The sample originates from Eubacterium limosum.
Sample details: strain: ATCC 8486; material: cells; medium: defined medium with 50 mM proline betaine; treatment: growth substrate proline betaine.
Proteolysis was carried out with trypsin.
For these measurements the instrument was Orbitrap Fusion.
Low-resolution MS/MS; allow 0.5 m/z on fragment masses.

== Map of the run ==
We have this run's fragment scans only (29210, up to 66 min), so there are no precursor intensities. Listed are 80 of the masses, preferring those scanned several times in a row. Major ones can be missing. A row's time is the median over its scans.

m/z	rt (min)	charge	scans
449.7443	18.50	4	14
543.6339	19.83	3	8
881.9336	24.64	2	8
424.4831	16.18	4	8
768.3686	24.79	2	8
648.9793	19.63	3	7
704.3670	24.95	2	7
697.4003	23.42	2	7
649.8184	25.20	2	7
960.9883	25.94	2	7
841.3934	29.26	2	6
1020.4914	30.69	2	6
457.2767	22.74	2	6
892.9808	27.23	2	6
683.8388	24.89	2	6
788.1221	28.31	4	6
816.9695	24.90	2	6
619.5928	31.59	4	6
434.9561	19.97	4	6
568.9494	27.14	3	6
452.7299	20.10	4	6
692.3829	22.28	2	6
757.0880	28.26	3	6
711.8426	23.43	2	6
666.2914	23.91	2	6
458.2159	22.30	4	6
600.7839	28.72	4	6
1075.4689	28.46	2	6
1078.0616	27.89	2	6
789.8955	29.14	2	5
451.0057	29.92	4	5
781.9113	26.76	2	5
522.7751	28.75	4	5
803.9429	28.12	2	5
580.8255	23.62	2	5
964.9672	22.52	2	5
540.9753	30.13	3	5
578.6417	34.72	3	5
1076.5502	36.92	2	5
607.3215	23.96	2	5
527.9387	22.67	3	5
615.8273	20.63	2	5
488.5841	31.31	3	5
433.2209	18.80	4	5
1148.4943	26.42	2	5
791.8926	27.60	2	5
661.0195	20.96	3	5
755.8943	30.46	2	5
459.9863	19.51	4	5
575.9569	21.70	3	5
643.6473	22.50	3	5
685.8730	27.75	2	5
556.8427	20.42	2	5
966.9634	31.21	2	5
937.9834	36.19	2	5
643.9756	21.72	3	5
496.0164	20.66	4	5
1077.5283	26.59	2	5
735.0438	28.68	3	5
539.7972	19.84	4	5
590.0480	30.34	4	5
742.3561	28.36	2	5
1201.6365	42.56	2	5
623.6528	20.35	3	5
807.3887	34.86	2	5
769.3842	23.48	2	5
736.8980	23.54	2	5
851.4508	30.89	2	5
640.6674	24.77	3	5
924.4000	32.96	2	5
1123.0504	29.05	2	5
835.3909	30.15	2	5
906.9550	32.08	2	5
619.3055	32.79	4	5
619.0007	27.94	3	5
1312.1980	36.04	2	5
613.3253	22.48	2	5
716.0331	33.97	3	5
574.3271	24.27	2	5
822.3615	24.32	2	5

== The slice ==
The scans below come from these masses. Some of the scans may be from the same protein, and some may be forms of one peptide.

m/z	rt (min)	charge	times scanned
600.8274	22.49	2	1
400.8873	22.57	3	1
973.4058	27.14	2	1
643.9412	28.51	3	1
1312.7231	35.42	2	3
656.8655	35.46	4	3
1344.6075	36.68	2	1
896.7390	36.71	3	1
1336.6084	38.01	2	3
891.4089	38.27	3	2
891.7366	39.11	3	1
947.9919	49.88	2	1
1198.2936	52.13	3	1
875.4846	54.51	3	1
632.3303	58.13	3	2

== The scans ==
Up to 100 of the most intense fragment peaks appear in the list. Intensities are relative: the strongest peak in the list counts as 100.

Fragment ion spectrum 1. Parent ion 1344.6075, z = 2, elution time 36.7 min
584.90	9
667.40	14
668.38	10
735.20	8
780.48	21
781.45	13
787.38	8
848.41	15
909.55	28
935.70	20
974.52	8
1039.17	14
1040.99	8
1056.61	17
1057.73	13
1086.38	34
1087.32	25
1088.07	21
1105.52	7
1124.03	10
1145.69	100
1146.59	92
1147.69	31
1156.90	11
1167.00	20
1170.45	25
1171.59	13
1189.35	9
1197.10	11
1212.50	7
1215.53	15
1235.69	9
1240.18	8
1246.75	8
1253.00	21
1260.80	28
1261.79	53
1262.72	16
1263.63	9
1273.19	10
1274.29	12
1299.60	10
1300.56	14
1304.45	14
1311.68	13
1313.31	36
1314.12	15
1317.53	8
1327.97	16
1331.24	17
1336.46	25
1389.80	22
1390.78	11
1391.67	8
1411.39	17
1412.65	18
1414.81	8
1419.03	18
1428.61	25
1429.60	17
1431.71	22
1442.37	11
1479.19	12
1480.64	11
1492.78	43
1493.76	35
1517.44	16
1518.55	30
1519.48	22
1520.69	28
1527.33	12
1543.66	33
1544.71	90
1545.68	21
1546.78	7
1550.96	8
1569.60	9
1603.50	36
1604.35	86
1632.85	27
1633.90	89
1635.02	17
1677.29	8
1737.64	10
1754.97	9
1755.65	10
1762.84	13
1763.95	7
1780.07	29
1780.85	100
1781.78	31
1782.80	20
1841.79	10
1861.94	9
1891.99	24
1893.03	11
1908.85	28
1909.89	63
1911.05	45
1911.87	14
Assignment: IAGDM[+15.9949]YIEFNEEDPLSC[+57.0215]AEEVIK
ID confidence: 99%
Other contenders: none in contention
Protein: Carbon monoxide dehydrogenase (cooS, A0AAC9W304)
Ion assignments: b6 667.40 | b7 780.48 | b7 isotope 781.45 | y7 848.41 | b8 909.55 | y8 935.70 | b9 1056.61 | b9 isotope 1057.73 | y10 1145.69 | b10 1170.45 | b10 isotope 1171.59 | y11 1260.80 | b11 1299.60 | y12 1389.80 | y12 isotope 1390.78 | b12 1428.61 | b12 isotope 1429.60 | y13 1518.55 | y13 isotope 1519.48 | b13 1543.66 | y14 1632.85 | y15-NH3 1762.84 | y15-NH3 isotope 1763.95 | y15 1780.07 | y16 1908.85

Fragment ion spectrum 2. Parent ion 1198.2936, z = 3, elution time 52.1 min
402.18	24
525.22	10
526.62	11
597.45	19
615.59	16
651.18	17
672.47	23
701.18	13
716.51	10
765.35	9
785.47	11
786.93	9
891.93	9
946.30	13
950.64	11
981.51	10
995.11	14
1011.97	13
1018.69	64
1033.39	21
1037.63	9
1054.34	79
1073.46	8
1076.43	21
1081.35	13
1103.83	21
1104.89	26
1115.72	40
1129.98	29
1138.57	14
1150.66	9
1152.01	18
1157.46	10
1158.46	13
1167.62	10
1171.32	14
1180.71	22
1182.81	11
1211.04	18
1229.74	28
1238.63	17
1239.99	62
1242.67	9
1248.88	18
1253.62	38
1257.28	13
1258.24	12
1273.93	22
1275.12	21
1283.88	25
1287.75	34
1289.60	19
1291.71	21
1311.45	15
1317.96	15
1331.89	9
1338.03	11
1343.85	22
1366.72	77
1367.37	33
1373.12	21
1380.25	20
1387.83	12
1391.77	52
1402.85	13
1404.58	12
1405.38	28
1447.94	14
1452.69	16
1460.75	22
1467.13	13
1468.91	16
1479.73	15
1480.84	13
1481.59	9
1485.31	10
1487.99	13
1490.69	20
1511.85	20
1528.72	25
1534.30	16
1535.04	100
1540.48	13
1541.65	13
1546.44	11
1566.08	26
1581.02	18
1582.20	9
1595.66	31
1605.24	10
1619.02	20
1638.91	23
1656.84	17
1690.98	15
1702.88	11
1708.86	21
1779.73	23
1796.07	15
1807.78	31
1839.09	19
Assignment: IAGNFYQQEMAIITGAVEVAVVDVQC[+57.0215]IFPALPK selected as M+1
ID confidence: 90%
Other contenders: none in contention
Protein: Carbon monoxide dehydrogenase (cooS, A0AAC9W304)
Ion assignments: y6 672.47 | y7 785.47 | b19++ 1018.69 | b20++ 1054.34 | b21++ 1103.83 | b11 1253.62 | y11 1287.75 | b12 1366.72 | b27++ 1460.75 | b13 1479.73 | b13 isotope 1480.84 | b28++ 1534.30 | y29++ 1619.02 | y15-NH3 1638.91 | b16 1708.86

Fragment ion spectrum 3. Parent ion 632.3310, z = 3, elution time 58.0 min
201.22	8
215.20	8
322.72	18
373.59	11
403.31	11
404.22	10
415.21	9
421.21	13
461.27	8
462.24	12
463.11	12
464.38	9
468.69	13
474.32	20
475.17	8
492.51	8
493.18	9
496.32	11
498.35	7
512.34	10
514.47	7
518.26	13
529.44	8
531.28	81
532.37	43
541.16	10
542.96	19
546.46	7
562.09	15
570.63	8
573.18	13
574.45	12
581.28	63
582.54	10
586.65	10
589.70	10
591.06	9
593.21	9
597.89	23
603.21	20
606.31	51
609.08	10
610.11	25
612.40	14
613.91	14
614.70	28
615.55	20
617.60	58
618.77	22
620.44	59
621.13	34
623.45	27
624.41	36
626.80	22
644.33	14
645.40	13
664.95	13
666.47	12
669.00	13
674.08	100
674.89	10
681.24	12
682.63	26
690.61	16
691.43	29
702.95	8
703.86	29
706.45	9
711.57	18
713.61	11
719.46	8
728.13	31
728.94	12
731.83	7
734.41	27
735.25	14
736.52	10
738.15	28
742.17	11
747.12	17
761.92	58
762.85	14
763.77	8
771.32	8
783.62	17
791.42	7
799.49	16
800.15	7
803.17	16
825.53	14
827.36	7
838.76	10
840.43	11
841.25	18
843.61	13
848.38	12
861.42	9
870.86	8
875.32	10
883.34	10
Assignment: AETIVGYSVETTIGALDR
ID confidence: 99%
Other contenders: none in contention
Protein: Carbon monoxide dehydrogenase (cooS, A0AAC9W304)
Ion assignments: b2 201.22 | y3 403.31 | b4 415.21 | y4 474.32 | y4 isotope 475.17 | y5 531.28 | y11++ 581.28 | b12-H2O++ 617.60 | y6 644.33 | b13-H2O++ 674.08 | y13++ 691.43 | b14++ 711.57 | y14-H2O++ 731.83 | b7 734.41 | b7 isotope 735.25 | b15++ 747.12

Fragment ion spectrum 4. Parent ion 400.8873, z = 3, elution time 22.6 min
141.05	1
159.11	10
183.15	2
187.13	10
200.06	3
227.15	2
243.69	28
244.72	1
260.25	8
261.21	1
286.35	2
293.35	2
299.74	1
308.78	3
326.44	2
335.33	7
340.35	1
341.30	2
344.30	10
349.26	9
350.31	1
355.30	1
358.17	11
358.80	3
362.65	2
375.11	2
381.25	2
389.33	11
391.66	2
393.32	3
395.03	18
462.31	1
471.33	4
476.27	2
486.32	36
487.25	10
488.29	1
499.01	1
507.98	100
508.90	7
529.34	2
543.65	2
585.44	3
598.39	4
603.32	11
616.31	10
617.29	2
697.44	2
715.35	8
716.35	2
Assignment: DASKVDVPELK
ID confidence: 99%
Other contenders: none in contention
Protein: Carbon monoxide dehydrogenase (cooS, A0AAC9W304)
Ion assignments: a2 159.11 | b2 187.13 | y4++ 243.69 | y2 260.25 | b6++ 308.78 | b7-H2O++ 349.26 | b7++ 358.17 | y3 389.33 | precursor-H2O+++ 395.03 | b9++ 471.33 | y4 486.32 | y4 isotope 487.25 | y9++ 507.98 | y10++ 543.65 | y5 585.44 | b6-H2O 598.39 | b6 616.31 | b6 isotope 617.29 | b7 715.35 | b7 isotope 716.35

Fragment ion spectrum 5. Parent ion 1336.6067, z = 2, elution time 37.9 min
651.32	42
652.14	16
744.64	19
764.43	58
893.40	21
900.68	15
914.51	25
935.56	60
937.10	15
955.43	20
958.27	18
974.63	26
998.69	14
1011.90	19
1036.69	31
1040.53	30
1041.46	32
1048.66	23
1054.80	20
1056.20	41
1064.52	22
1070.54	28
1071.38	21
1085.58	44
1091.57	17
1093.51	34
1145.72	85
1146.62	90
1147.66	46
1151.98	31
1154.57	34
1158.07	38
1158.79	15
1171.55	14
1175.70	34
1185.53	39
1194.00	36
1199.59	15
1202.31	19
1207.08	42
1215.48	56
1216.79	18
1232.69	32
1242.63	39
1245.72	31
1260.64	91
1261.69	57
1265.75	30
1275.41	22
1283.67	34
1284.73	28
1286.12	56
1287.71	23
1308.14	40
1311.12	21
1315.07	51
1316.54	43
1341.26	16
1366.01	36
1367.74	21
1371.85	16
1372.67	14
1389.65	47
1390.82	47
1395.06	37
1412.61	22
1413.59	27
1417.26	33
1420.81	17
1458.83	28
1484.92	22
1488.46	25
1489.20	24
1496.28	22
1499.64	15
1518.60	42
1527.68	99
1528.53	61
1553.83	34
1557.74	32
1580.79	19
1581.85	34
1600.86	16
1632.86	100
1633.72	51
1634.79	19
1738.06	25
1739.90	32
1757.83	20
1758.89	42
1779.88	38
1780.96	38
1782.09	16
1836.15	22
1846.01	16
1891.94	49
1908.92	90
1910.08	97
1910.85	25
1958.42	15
Against scan 1, this peptide measures about 16.00 Da lighter. Recurring here: that scan's y8, y10, y11, y12, y13, y14, y15 and y16. Shifted by that mass: that scan's b6 to 651.32, b7 to 764.43, b8 to 893.40, b9 to 1040.53, b10 to 1154.57.
Assignment: IAGDMYIEFNEEDPLSC[+57.0215]AEEVIK
ID confidence: 99%
Other contenders: none in contention
Protein: Carbon monoxide dehydrogenase (cooS, A0AAC9W304)
Ion assignments: b6 651.32 | b6 isotope 652.14 | b7 764.43 | b8 893.40 | y8 935.56 | b9 1040.53 | y9 1048.66 | y10 1145.72 | b10 1154.57 | y19++ 1158.79 | y11 1260.64 | y11 isotope 1261.69 | b11 1283.67 | b11 isotope 1284.73 | y12 1389.65 | y12 isotope 1390.82 | b12 1412.61 | a13 1499.64 | y13 1518.60 | b13 1527.68 | b13 isotope 1528.53 | y14 1632.86 | y14 isotope 1633.72 | y15 1779.88 | y15 isotope 1780.96 | y16 1908.92 | y16 isotope 1910.08

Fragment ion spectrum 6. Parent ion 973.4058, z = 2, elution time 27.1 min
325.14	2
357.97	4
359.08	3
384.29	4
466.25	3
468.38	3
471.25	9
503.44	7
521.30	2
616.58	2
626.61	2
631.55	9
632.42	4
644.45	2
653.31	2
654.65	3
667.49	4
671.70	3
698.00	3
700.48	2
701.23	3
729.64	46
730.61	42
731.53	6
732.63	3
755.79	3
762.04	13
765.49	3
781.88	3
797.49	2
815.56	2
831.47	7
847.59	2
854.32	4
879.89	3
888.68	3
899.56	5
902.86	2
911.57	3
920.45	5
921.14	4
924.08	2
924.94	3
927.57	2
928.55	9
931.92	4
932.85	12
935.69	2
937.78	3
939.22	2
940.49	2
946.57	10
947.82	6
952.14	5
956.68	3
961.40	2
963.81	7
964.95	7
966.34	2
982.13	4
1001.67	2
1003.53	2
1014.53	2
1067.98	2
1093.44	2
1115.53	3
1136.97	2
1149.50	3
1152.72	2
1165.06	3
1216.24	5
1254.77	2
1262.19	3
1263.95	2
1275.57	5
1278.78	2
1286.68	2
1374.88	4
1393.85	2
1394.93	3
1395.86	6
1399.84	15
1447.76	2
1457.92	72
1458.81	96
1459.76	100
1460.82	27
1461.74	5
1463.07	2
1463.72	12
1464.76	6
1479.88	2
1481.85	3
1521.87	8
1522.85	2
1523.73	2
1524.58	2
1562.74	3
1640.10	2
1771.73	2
Assignment: GINVVGMC[+57.0215]C[+57.0215]TGNEMTM[+15.9949]R
ID confidence: 50%
Other contenders: GINVVGMC[+57.0215]C[+57.0215]TGNEM[+15.9949]TMR [40%]
These differ only in where the modification sits.
Protein: Carbon monoxide dehydrogenase (cooS, A0AAC9W304)
Ion assignments, taking the likeliest candidate: b4 384.29 | b5-NH3 466.25 | y13++ 781.88 | y6 797.49 | y7 854.32 | y9 1115.53 | b11 1149.50 | y10 1275.57 | y12 1463.72 | y12 isotope 1464.76 | b16 1771.73

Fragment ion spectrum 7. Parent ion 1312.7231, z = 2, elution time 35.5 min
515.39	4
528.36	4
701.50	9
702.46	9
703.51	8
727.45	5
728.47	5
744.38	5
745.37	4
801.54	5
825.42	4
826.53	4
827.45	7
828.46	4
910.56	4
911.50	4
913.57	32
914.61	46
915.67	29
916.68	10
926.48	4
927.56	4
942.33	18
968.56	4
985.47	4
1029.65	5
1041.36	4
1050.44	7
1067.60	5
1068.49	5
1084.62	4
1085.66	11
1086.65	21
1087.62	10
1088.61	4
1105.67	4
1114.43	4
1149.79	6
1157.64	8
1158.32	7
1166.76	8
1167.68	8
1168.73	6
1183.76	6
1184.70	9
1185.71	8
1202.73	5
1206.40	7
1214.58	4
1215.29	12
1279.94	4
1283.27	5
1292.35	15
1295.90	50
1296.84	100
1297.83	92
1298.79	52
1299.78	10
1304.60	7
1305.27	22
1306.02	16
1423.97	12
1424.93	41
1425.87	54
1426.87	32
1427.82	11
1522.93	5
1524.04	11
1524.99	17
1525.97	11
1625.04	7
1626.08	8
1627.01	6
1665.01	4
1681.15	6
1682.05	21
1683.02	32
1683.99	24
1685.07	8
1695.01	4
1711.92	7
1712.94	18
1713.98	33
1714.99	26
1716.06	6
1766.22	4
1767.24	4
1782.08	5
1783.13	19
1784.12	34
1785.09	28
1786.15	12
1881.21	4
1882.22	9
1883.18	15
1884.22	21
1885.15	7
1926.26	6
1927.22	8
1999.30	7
Assignment: VVNSQTDVTGTVKPLGDLVWAGVLR
ID confidence: 90%
Other contenders: none in contention
Protein: Carbon monoxide dehydrogenase (cooS, A0AAC9W304)
Ion assignments: y5 515.39 | b5 528.36 | y6 701.50 | b7-NH3 727.45 | b7 744.38 | b8-H2O 825.42 | y8 913.57 | b9-H2O 926.48 | b9-NH3 927.56 | y10-H2O 1067.60 | b11-H2O 1084.62 | y10 or b11-NH3 1085.66 | b12-H2O 1183.76 | b12-NH3 1184.70 | b12-NH3 isotope 1185.71 | y12 1295.90 | y13 1423.97 | y16 1681.15 | b17-NH3 1695.01 | b17 1711.92 | y17 1782.08 | y18 1881.21

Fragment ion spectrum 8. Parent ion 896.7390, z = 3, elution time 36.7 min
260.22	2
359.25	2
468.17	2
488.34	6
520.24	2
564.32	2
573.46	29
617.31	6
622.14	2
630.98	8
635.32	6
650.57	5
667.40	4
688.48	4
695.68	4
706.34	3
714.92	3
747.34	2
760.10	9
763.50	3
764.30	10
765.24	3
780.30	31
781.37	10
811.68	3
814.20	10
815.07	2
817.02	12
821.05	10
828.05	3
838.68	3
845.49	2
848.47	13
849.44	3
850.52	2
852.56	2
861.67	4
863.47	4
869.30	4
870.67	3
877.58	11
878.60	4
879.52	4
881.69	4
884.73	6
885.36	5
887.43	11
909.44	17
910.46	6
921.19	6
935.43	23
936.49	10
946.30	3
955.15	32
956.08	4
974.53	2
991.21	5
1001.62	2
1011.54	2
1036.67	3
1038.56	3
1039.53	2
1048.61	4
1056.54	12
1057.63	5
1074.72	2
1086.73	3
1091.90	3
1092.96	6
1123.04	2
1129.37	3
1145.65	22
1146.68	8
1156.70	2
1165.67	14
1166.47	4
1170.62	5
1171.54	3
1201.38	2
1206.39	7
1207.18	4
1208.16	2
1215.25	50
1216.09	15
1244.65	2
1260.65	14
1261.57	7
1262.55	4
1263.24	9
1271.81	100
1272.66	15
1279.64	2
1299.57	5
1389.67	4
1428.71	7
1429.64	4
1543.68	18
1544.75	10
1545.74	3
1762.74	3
The same neutral mass as scan 1, in a different charge state and at about the same time. The peaks in common include that scan's b11, b12, b13, y7, y8, y10, y11 and y12.
Assignment: IAGDM[+15.9949]YIEFNEEDPLSC[+57.0215]AEEVIK
ID confidence: 99%
Other contenders: none in contention
Protein: Carbon monoxide dehydrogenase (cooS, A0AAC9W304)
Ion assignments: y2 260.22 | y3 359.25 | y4 488.34 | y10++ 573.46 | y5 617.31 | y11++ 630.98 | b6 667.40 | y6 688.48 | b12++ 714.92 | y13++ 760.10 | b7 780.30 | b7 isotope 781.37 | y14++ 817.02 | b14++ 821.05 | y7 848.47 | y7 isotope 849.44 | b15++ 877.58 | b8 909.44 | b8 isotope 910.46 | y8 935.43 | y8 isotope 936.49 | y16++ 955.15 | y17++ 1011.54 | b18++ 1036.67 | b9-H2O 1038.56 | b9-H2O isotope 1039.53 | y9 1048.61 | b9 1056.54 | b9 isotope 1057.63 | y10 1145.65 | y10 isotope 1146.68 | b20++ 1165.67 | b10 1170.62 | b10 isotope 1171.54 | b21++ 1215.25 | y11 1260.65 | y11 isotope 1261.57 | b22++ 1271.81 | b11 1299.57 | y12 1389.67 | b12 1428.71 | b12 isotope 1429.64 | b13 1543.68 | b13 isotope 1544.75

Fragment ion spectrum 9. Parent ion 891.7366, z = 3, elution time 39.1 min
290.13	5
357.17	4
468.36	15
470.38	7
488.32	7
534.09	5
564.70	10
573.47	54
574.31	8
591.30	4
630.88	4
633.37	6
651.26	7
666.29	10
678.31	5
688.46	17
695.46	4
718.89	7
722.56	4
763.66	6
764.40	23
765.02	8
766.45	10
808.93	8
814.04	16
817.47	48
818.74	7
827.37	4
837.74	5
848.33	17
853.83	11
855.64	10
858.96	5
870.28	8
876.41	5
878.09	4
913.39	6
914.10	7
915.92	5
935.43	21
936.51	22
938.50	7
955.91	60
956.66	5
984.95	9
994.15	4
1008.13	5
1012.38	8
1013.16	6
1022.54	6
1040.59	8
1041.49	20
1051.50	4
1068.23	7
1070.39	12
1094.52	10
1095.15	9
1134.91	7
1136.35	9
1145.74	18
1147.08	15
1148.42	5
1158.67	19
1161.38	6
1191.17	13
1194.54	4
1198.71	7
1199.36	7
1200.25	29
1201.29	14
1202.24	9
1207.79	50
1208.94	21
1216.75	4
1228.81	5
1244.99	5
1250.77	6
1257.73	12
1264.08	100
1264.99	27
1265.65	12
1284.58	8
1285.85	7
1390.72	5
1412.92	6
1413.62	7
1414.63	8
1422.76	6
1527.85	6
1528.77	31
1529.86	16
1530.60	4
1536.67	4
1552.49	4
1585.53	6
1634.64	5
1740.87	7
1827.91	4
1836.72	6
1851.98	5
Relative to scan 5, this peptide measures about 0.99 Da heavier. Shared peaks include that scan's b6, b7, b9, y8 and y10.
Assignment: IAGDMYIEFN[+0.9840]EEDPLSC[+57.0215]AEEVIK
ID confidence: 90%
Other contenders: none in contention
Protein: Carbon monoxide dehydrogenase (cooS, A0AAC9W304)
Ion assignments: b4 357.17 | y8++ 468.36 | y10++ 573.47 | y11++ 630.88 | b6-H2O 633.37 | b6 651.26 | y6 688.46 | y12++ 695.46 | b7 764.40 | b13++ 765.02 | y14++ 817.47 | y7 848.33 | b16++ 913.39 | y8 935.43 | y16++ 955.91 | y17++ or a9 1012.38 | b9-H2O 1022.54 | b9 1040.59 | y10 1145.74 | b21++ 1207.79 | y20++ 1216.75 | y21++ 1244.99 | b22++ 1264.08 | b11 1284.58 | b12 1413.62 | b12 isotope 1414.63 | b13 1528.77 | b13 isotope 1529.86

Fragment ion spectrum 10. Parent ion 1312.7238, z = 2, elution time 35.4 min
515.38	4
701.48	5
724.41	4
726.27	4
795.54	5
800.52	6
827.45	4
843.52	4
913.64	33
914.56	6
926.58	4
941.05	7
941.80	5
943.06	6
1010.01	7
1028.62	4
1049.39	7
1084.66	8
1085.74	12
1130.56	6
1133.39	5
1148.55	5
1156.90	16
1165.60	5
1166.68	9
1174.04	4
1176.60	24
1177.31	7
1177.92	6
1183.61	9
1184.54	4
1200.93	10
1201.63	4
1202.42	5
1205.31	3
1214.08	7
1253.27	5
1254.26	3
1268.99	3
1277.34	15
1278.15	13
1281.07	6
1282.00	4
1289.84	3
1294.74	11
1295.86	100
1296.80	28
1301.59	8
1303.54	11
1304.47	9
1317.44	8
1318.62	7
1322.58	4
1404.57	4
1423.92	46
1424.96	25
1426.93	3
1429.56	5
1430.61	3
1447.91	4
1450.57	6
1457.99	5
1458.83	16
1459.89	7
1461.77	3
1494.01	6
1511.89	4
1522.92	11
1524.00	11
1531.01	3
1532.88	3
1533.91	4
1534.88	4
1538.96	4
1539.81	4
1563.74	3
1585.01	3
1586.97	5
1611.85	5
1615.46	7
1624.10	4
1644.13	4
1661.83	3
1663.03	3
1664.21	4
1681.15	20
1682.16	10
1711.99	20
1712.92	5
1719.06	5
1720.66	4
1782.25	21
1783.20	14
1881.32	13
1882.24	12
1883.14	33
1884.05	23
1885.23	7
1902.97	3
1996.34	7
The same precursor as scan 7 and at about the same time. Recurring here: scan 7's y5, y6, y8, y12, y13, y16, y17 and y18.
Assignment: VVNSQTDVTGTVKPLGDLVWAGVLR
ID confidence: 99%
Other contenders: none in contention
Protein: Carbon monoxide dehydrogenase (cooS, A0AAC9W304)
Ion assignments: y5 515.38 | y6 701.48 | y7 800.52 | b8 843.52 | y8 913.64 | y8 isotope 914.56 | b9-H2O 926.58 | y9 1028.62 | b11-H2O 1084.66 | y10 1085.74 | y22++ 1156.90 | b12-H2O 1183.61 | b12-H2O isotope 1184.54 | b12 1201.63 | y12 1295.86 | y12 isotope 1296.80 | y13 1423.92 | y13 isotope 1424.96 | b14 1426.93 | a15 1511.89 | y14 or b15-NH3 1522.92 | y15 1624.10 | y16 1681.15 | y16 isotope 1682.16 | b17 1711.99 | b17 isotope 1712.92 | y17 1782.25 | y17 isotope 1783.20 | y18 1881.32 | y18 isotope 1882.24 | y19 1996.34

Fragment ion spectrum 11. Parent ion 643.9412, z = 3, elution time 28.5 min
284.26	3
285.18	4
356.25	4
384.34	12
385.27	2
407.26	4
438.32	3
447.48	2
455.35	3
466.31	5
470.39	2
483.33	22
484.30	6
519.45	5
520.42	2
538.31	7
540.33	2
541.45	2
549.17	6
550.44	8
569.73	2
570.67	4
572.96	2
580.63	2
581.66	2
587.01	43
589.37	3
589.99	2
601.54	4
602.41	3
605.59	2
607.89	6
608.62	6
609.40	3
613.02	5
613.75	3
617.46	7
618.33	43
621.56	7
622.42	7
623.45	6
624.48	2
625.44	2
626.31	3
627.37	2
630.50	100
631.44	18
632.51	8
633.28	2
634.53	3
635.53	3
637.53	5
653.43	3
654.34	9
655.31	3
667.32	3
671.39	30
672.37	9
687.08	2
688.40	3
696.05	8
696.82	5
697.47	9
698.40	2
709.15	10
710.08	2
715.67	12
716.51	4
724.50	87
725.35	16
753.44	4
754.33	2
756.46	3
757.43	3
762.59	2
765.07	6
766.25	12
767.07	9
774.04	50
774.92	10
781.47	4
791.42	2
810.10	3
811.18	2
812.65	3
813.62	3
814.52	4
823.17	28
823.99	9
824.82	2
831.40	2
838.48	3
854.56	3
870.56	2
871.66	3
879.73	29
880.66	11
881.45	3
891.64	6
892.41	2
Assignment: GINVVGMC[+57.0215]C[+57.0215]TGNEMTMR
ID confidence: 99%
Other contenders: none in contention
Protein: Carbon monoxide dehydrogenase (cooS, A0AAC9W304)
Ion assignments: b3 285.18 | b4 384.34 | b4 isotope 385.27 | b5 483.33 | b5 isotope 484.30 | y4 538.31 | b6 540.33 | y10++ 630.50 | b7-NH3 654.34 | b7-NH3 isotope 655.31 | y5 667.32 | b7 671.39 | b7 isotope 672.37 | y12++ 724.50 | y13++ 774.04 | y14++ 823.17 | b8 831.40 | y7 838.48

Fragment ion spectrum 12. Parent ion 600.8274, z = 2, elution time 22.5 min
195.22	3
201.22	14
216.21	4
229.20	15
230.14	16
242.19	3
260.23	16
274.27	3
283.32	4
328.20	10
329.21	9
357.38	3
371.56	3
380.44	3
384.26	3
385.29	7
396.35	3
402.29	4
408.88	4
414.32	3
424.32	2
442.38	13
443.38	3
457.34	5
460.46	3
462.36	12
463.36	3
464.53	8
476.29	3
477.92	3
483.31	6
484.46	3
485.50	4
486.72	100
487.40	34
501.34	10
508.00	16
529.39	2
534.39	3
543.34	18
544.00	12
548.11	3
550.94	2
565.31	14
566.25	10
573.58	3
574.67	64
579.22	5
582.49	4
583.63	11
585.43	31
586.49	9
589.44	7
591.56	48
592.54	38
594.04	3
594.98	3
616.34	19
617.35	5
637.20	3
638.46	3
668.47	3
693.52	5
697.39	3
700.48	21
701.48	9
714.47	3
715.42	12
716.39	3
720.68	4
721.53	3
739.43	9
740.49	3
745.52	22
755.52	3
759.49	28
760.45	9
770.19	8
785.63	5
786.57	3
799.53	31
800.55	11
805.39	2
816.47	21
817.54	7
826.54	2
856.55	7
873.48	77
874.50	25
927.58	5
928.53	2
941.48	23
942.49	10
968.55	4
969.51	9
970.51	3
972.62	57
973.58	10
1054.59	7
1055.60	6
Same neutral mass as scan 4, at another charge and at about the same time. The peaks in common include that scan's b6, b7, y2, y5, y9++ and y10++.
Assignment: DASKVDVPELK
ID confidence: 99%
Other contenders: none in contention
Protein: Carbon monoxide dehydrogenase (cooS, A0AAC9W304)
Ion assignments: y2 260.23 | b3 274.27 | b4-H2O 384.26 | b4-NH3 385.29 | b4 402.29 | y8++ 464.53 | b5-H2O 483.31 | b5-H2O isotope 484.46 | b5 501.34 | y9++ 508.00 | y10++ 543.34 | y5 585.43 | y5 isotope 586.49 | precursor-H2O++ 591.56 | b6 616.34 | b6 isotope 617.35 | b7-H2O 697.39 | y6 700.48 | y6 isotope 701.48 | b7 715.42 | b7 isotope 716.39 | y7 799.53 | y7 isotope 800.55 | y8 927.58 | y8 isotope 928.53 | b9 941.48 | b9 isotope 942.49 | b10 1054.59

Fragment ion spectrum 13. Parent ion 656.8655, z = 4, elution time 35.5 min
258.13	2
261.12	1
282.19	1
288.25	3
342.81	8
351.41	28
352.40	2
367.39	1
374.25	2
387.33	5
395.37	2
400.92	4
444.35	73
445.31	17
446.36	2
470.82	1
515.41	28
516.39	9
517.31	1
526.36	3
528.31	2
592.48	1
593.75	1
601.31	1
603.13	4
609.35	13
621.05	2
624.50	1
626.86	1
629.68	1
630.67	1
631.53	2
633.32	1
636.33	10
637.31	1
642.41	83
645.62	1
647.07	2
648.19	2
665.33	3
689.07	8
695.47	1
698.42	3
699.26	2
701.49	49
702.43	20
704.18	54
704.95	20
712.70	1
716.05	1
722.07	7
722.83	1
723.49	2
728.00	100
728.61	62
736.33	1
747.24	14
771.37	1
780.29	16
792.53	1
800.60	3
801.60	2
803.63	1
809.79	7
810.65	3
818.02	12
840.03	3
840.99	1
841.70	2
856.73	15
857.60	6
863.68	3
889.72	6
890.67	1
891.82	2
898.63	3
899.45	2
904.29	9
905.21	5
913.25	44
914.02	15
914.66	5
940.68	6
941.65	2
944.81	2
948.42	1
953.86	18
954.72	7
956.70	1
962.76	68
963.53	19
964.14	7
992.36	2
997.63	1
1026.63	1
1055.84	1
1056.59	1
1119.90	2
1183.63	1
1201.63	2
Same neutral mass as scan 10, in a different charge state and at about the same time. Shared peaks include scan 10's y5, y6 and y7.
Assignment: VVNSQTDVTGTVKPLGDLVWAGVLR
ID confidence: 99%
Other contenders: none in contention
Protein: Carbon monoxide dehydrogenase (cooS, A0AAC9W304)
Ion assignments: y2 288.25 | y6++ 351.41 | y3 387.33 | y7++ 400.92 | y4 444.35 | y4 isotope 445.31 | y5 515.41 | y5 isotope 516.39 | b13++ 665.33 | y6 701.49 | y6 isotope 702.43 | y7 800.60 | b17++ 856.73 | b18-H2O++ 904.29 | b18++ 913.25 | b19-H2O++ 953.86 | b19++ 962.76

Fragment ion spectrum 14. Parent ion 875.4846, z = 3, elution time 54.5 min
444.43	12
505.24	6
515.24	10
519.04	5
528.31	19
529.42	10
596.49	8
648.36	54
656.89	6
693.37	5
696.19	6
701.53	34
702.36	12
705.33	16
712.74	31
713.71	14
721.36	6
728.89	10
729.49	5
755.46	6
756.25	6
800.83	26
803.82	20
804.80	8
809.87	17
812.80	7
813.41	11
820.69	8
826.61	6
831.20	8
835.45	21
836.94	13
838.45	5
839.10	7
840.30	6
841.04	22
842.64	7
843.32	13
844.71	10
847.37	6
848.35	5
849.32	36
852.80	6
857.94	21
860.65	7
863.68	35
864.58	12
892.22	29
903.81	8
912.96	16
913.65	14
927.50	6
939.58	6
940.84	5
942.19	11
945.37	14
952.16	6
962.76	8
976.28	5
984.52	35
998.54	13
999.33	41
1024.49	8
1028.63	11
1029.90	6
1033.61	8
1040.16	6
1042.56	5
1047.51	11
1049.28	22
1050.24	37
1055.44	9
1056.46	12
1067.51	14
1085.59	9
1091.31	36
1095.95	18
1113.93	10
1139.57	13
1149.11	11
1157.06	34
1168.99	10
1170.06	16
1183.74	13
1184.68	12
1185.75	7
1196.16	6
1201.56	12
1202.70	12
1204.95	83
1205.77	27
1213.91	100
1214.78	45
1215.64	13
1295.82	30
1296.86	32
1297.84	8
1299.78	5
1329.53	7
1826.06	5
Same neutral mass as scan 7, at another charge, but 19 min later. Recurring here: that scan's b5, y6, y8 and y12.
Assignment: VVNSQTDVTGTVKPLGDLVWAGVLR
ID confidence: 99%
Other contenders: none in contention
Protein: Carbon monoxide dehydrogenase (cooS, A0AAC9W304)
Ion assignments: y4 444.43 | y5 or y9++ 515.24 | b5 528.31 | y12++ 648.36 | y6 701.53 | y6 isotope 702.36 | y13++ 712.74 | y23+++ 809.87 | y15++ 812.80 | b8-NH3 826.61 | y16++ 841.04 | b8 843.32 | b18++ 912.96 | y8 913.65 | b9-NH3 927.50 | b19++ 962.76 | b10-NH3 984.52 | y19++ 998.54 | y9 1028.63 | y20-H2O++ 1040.16 | y20++ 1049.28 | b20++ 1055.44 | y10 or b11-NH3 1085.59 | b21++ 1091.31 | y22++ 1157.06 | b12-H2O 1183.74 | b12-H2O isotope 1184.68 | b12 1201.56 | y23-H2O++ 1204.95 | y23++ 1213.91 | y12 1295.82

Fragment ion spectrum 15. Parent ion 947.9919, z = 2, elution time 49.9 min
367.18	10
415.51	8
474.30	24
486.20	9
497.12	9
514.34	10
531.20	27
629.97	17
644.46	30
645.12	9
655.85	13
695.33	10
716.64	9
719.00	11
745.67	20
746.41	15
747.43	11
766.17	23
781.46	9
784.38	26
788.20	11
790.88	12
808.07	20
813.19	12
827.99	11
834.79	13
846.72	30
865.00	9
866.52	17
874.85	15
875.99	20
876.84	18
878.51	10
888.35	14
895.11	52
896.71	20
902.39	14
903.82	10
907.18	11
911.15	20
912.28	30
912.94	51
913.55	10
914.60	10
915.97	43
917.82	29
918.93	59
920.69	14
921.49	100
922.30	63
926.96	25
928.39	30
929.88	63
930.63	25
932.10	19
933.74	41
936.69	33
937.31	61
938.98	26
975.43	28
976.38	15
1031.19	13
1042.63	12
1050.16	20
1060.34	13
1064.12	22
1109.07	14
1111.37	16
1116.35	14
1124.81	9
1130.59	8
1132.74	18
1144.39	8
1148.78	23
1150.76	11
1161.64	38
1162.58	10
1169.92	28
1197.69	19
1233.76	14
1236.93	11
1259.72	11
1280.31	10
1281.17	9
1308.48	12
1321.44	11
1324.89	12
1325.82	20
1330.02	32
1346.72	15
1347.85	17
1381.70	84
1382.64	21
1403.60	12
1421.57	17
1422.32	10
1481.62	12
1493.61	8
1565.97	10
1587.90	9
The same neutral mass as scan 3, at another charge, but 8 min earlier. The peaks in common include scan 3's y4, y5 and y6.
Assignment: AETIVGYSVETTIGALDR
ID confidence: 99%
Other contenders: none in contention
Protein: Carbon monoxide dehydrogenase (cooS, A0AAC9W304)
Ion assignments: y4 474.30 | b5 514.34 | y5 531.20 | y6 644.46 | y8 846.72 | b9-H2O 902.39 | y17++ 912.94 | precursor-H2O++ 938.98 | y9 975.43 | y9 isotope 976.38 | b11 1150.76 | y11 1161.64 | y11 isotope 1162.58 | y12 1324.89 | b13-H2O 1346.72 | y13 1381.70 | y13 isotope 1382.64 | b14 1421.57 | b16-H2O 1587.90

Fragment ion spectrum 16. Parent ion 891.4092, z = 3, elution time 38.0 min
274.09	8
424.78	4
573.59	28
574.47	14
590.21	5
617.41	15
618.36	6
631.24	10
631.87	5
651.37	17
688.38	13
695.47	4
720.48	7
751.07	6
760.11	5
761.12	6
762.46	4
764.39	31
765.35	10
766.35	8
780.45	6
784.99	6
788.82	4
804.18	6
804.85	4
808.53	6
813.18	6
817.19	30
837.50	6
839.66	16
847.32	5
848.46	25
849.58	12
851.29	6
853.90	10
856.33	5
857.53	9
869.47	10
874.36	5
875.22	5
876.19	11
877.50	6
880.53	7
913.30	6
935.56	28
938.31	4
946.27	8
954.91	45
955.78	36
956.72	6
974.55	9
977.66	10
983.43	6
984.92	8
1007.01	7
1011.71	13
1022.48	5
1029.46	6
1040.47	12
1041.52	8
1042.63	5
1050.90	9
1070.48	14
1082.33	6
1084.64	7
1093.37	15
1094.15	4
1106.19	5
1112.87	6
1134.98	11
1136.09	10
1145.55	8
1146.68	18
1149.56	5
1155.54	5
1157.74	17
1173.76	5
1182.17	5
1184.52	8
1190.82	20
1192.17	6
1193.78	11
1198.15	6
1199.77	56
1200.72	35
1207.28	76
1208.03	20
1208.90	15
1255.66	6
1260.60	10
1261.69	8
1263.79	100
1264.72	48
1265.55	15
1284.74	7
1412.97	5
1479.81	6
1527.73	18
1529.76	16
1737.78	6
The same neutral mass as scan 5, at another charge and at about the same time. Shared peaks include that scan's b6, b9, b13, y8, y10 and y11.
Assignment: IAGDMYIEFNEEDPLSC[+57.0215]AEEVIK
ID confidence: 99%
Other contenders: none in contention
Protein: Carbon monoxide dehydrogenase (cooS, A0AAC9W304)
Ion assignments: y7++ 424.78 | y10++ 573.59 | y5 617.41 | y5 isotope 618.36 | y11++ 631.24 | b6 651.37 | y6 688.38 | y12++ 695.47 | y13++ 760.11 | b7 or b13++ 764.39 | y14++ 817.19 | y7 848.46 | y7 isotope 849.58 | b15++ 869.47 | y8 935.56 | y16++ 954.91 | y17++ 1011.71 | b9-H2O 1022.48 | b9 1040.47 | b9 isotope 1041.52 | y18++ or b19++ 1093.37 | y10 1145.55 | b20++ 1157.74 | b21-H2O++ 1198.15 | b21++ 1207.28 | y11 1260.60 | y11 isotope 1261.69 | b22++ 1263.79 | b13 1527.73 | b15 1737.78

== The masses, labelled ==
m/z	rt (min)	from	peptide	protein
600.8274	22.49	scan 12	DASKVDVPELK	cooS
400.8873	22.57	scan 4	DASKVDVPELK	cooS
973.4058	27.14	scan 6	GINVVGMC[+57.0215]C[+57.0215]TGNEMTM[+15.9949]R (site uncertain)	cooS
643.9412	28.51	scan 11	GINVVGMC[+57.0215]C[+57.0215]TGNEMTMR	cooS
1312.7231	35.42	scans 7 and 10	VVNSQTDVTGTVKPLGDLVWAGVLR	cooS
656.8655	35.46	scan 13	VVNSQTDVTGTVKPLGDLVWAGVLR	cooS
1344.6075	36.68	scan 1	IAGDM[+15.9949]YIEFNEEDPLSC[+57.0215]AEEVIK	cooS
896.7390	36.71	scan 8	IAGDM[+15.9949]YIEFNEEDPLSC[+57.0215]AEEVIK	cooS
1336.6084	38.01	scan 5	IAGDMYIEFNEEDPLSC[+57.0215]AEEVIK	cooS
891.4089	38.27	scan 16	IAGDMYIEFNEEDPLSC[+57.0215]AEEVIK	cooS
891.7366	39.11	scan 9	IAGDMYIEFN[+0.9840]EEDPLSC[+57.0215]AEEVIK	cooS
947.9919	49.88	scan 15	AETIVGYSVETTIGALDR	cooS
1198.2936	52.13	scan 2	IAGNFYQQEMAIITGAVEVAVVDVQC[+57.0215]IFPALPK selected as M+1	cooS
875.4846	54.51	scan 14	VVNSQTDVTGTVKPLGDLVWAGVLR	cooS
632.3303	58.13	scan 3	AETIVGYSVETTIGALDR	cooS

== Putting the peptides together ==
- Scans 1, 2, 3, 4, 5, 6, 7, 8, 9, 10, 11, 12, 13, 14, 15 and 16: 6 peptides of Carbon monoxide dehydrogenase (cooS, A0AAC9W304). These scans cover residues 288-304, 309-341, 359-381 and 391-444 of its 631 residues.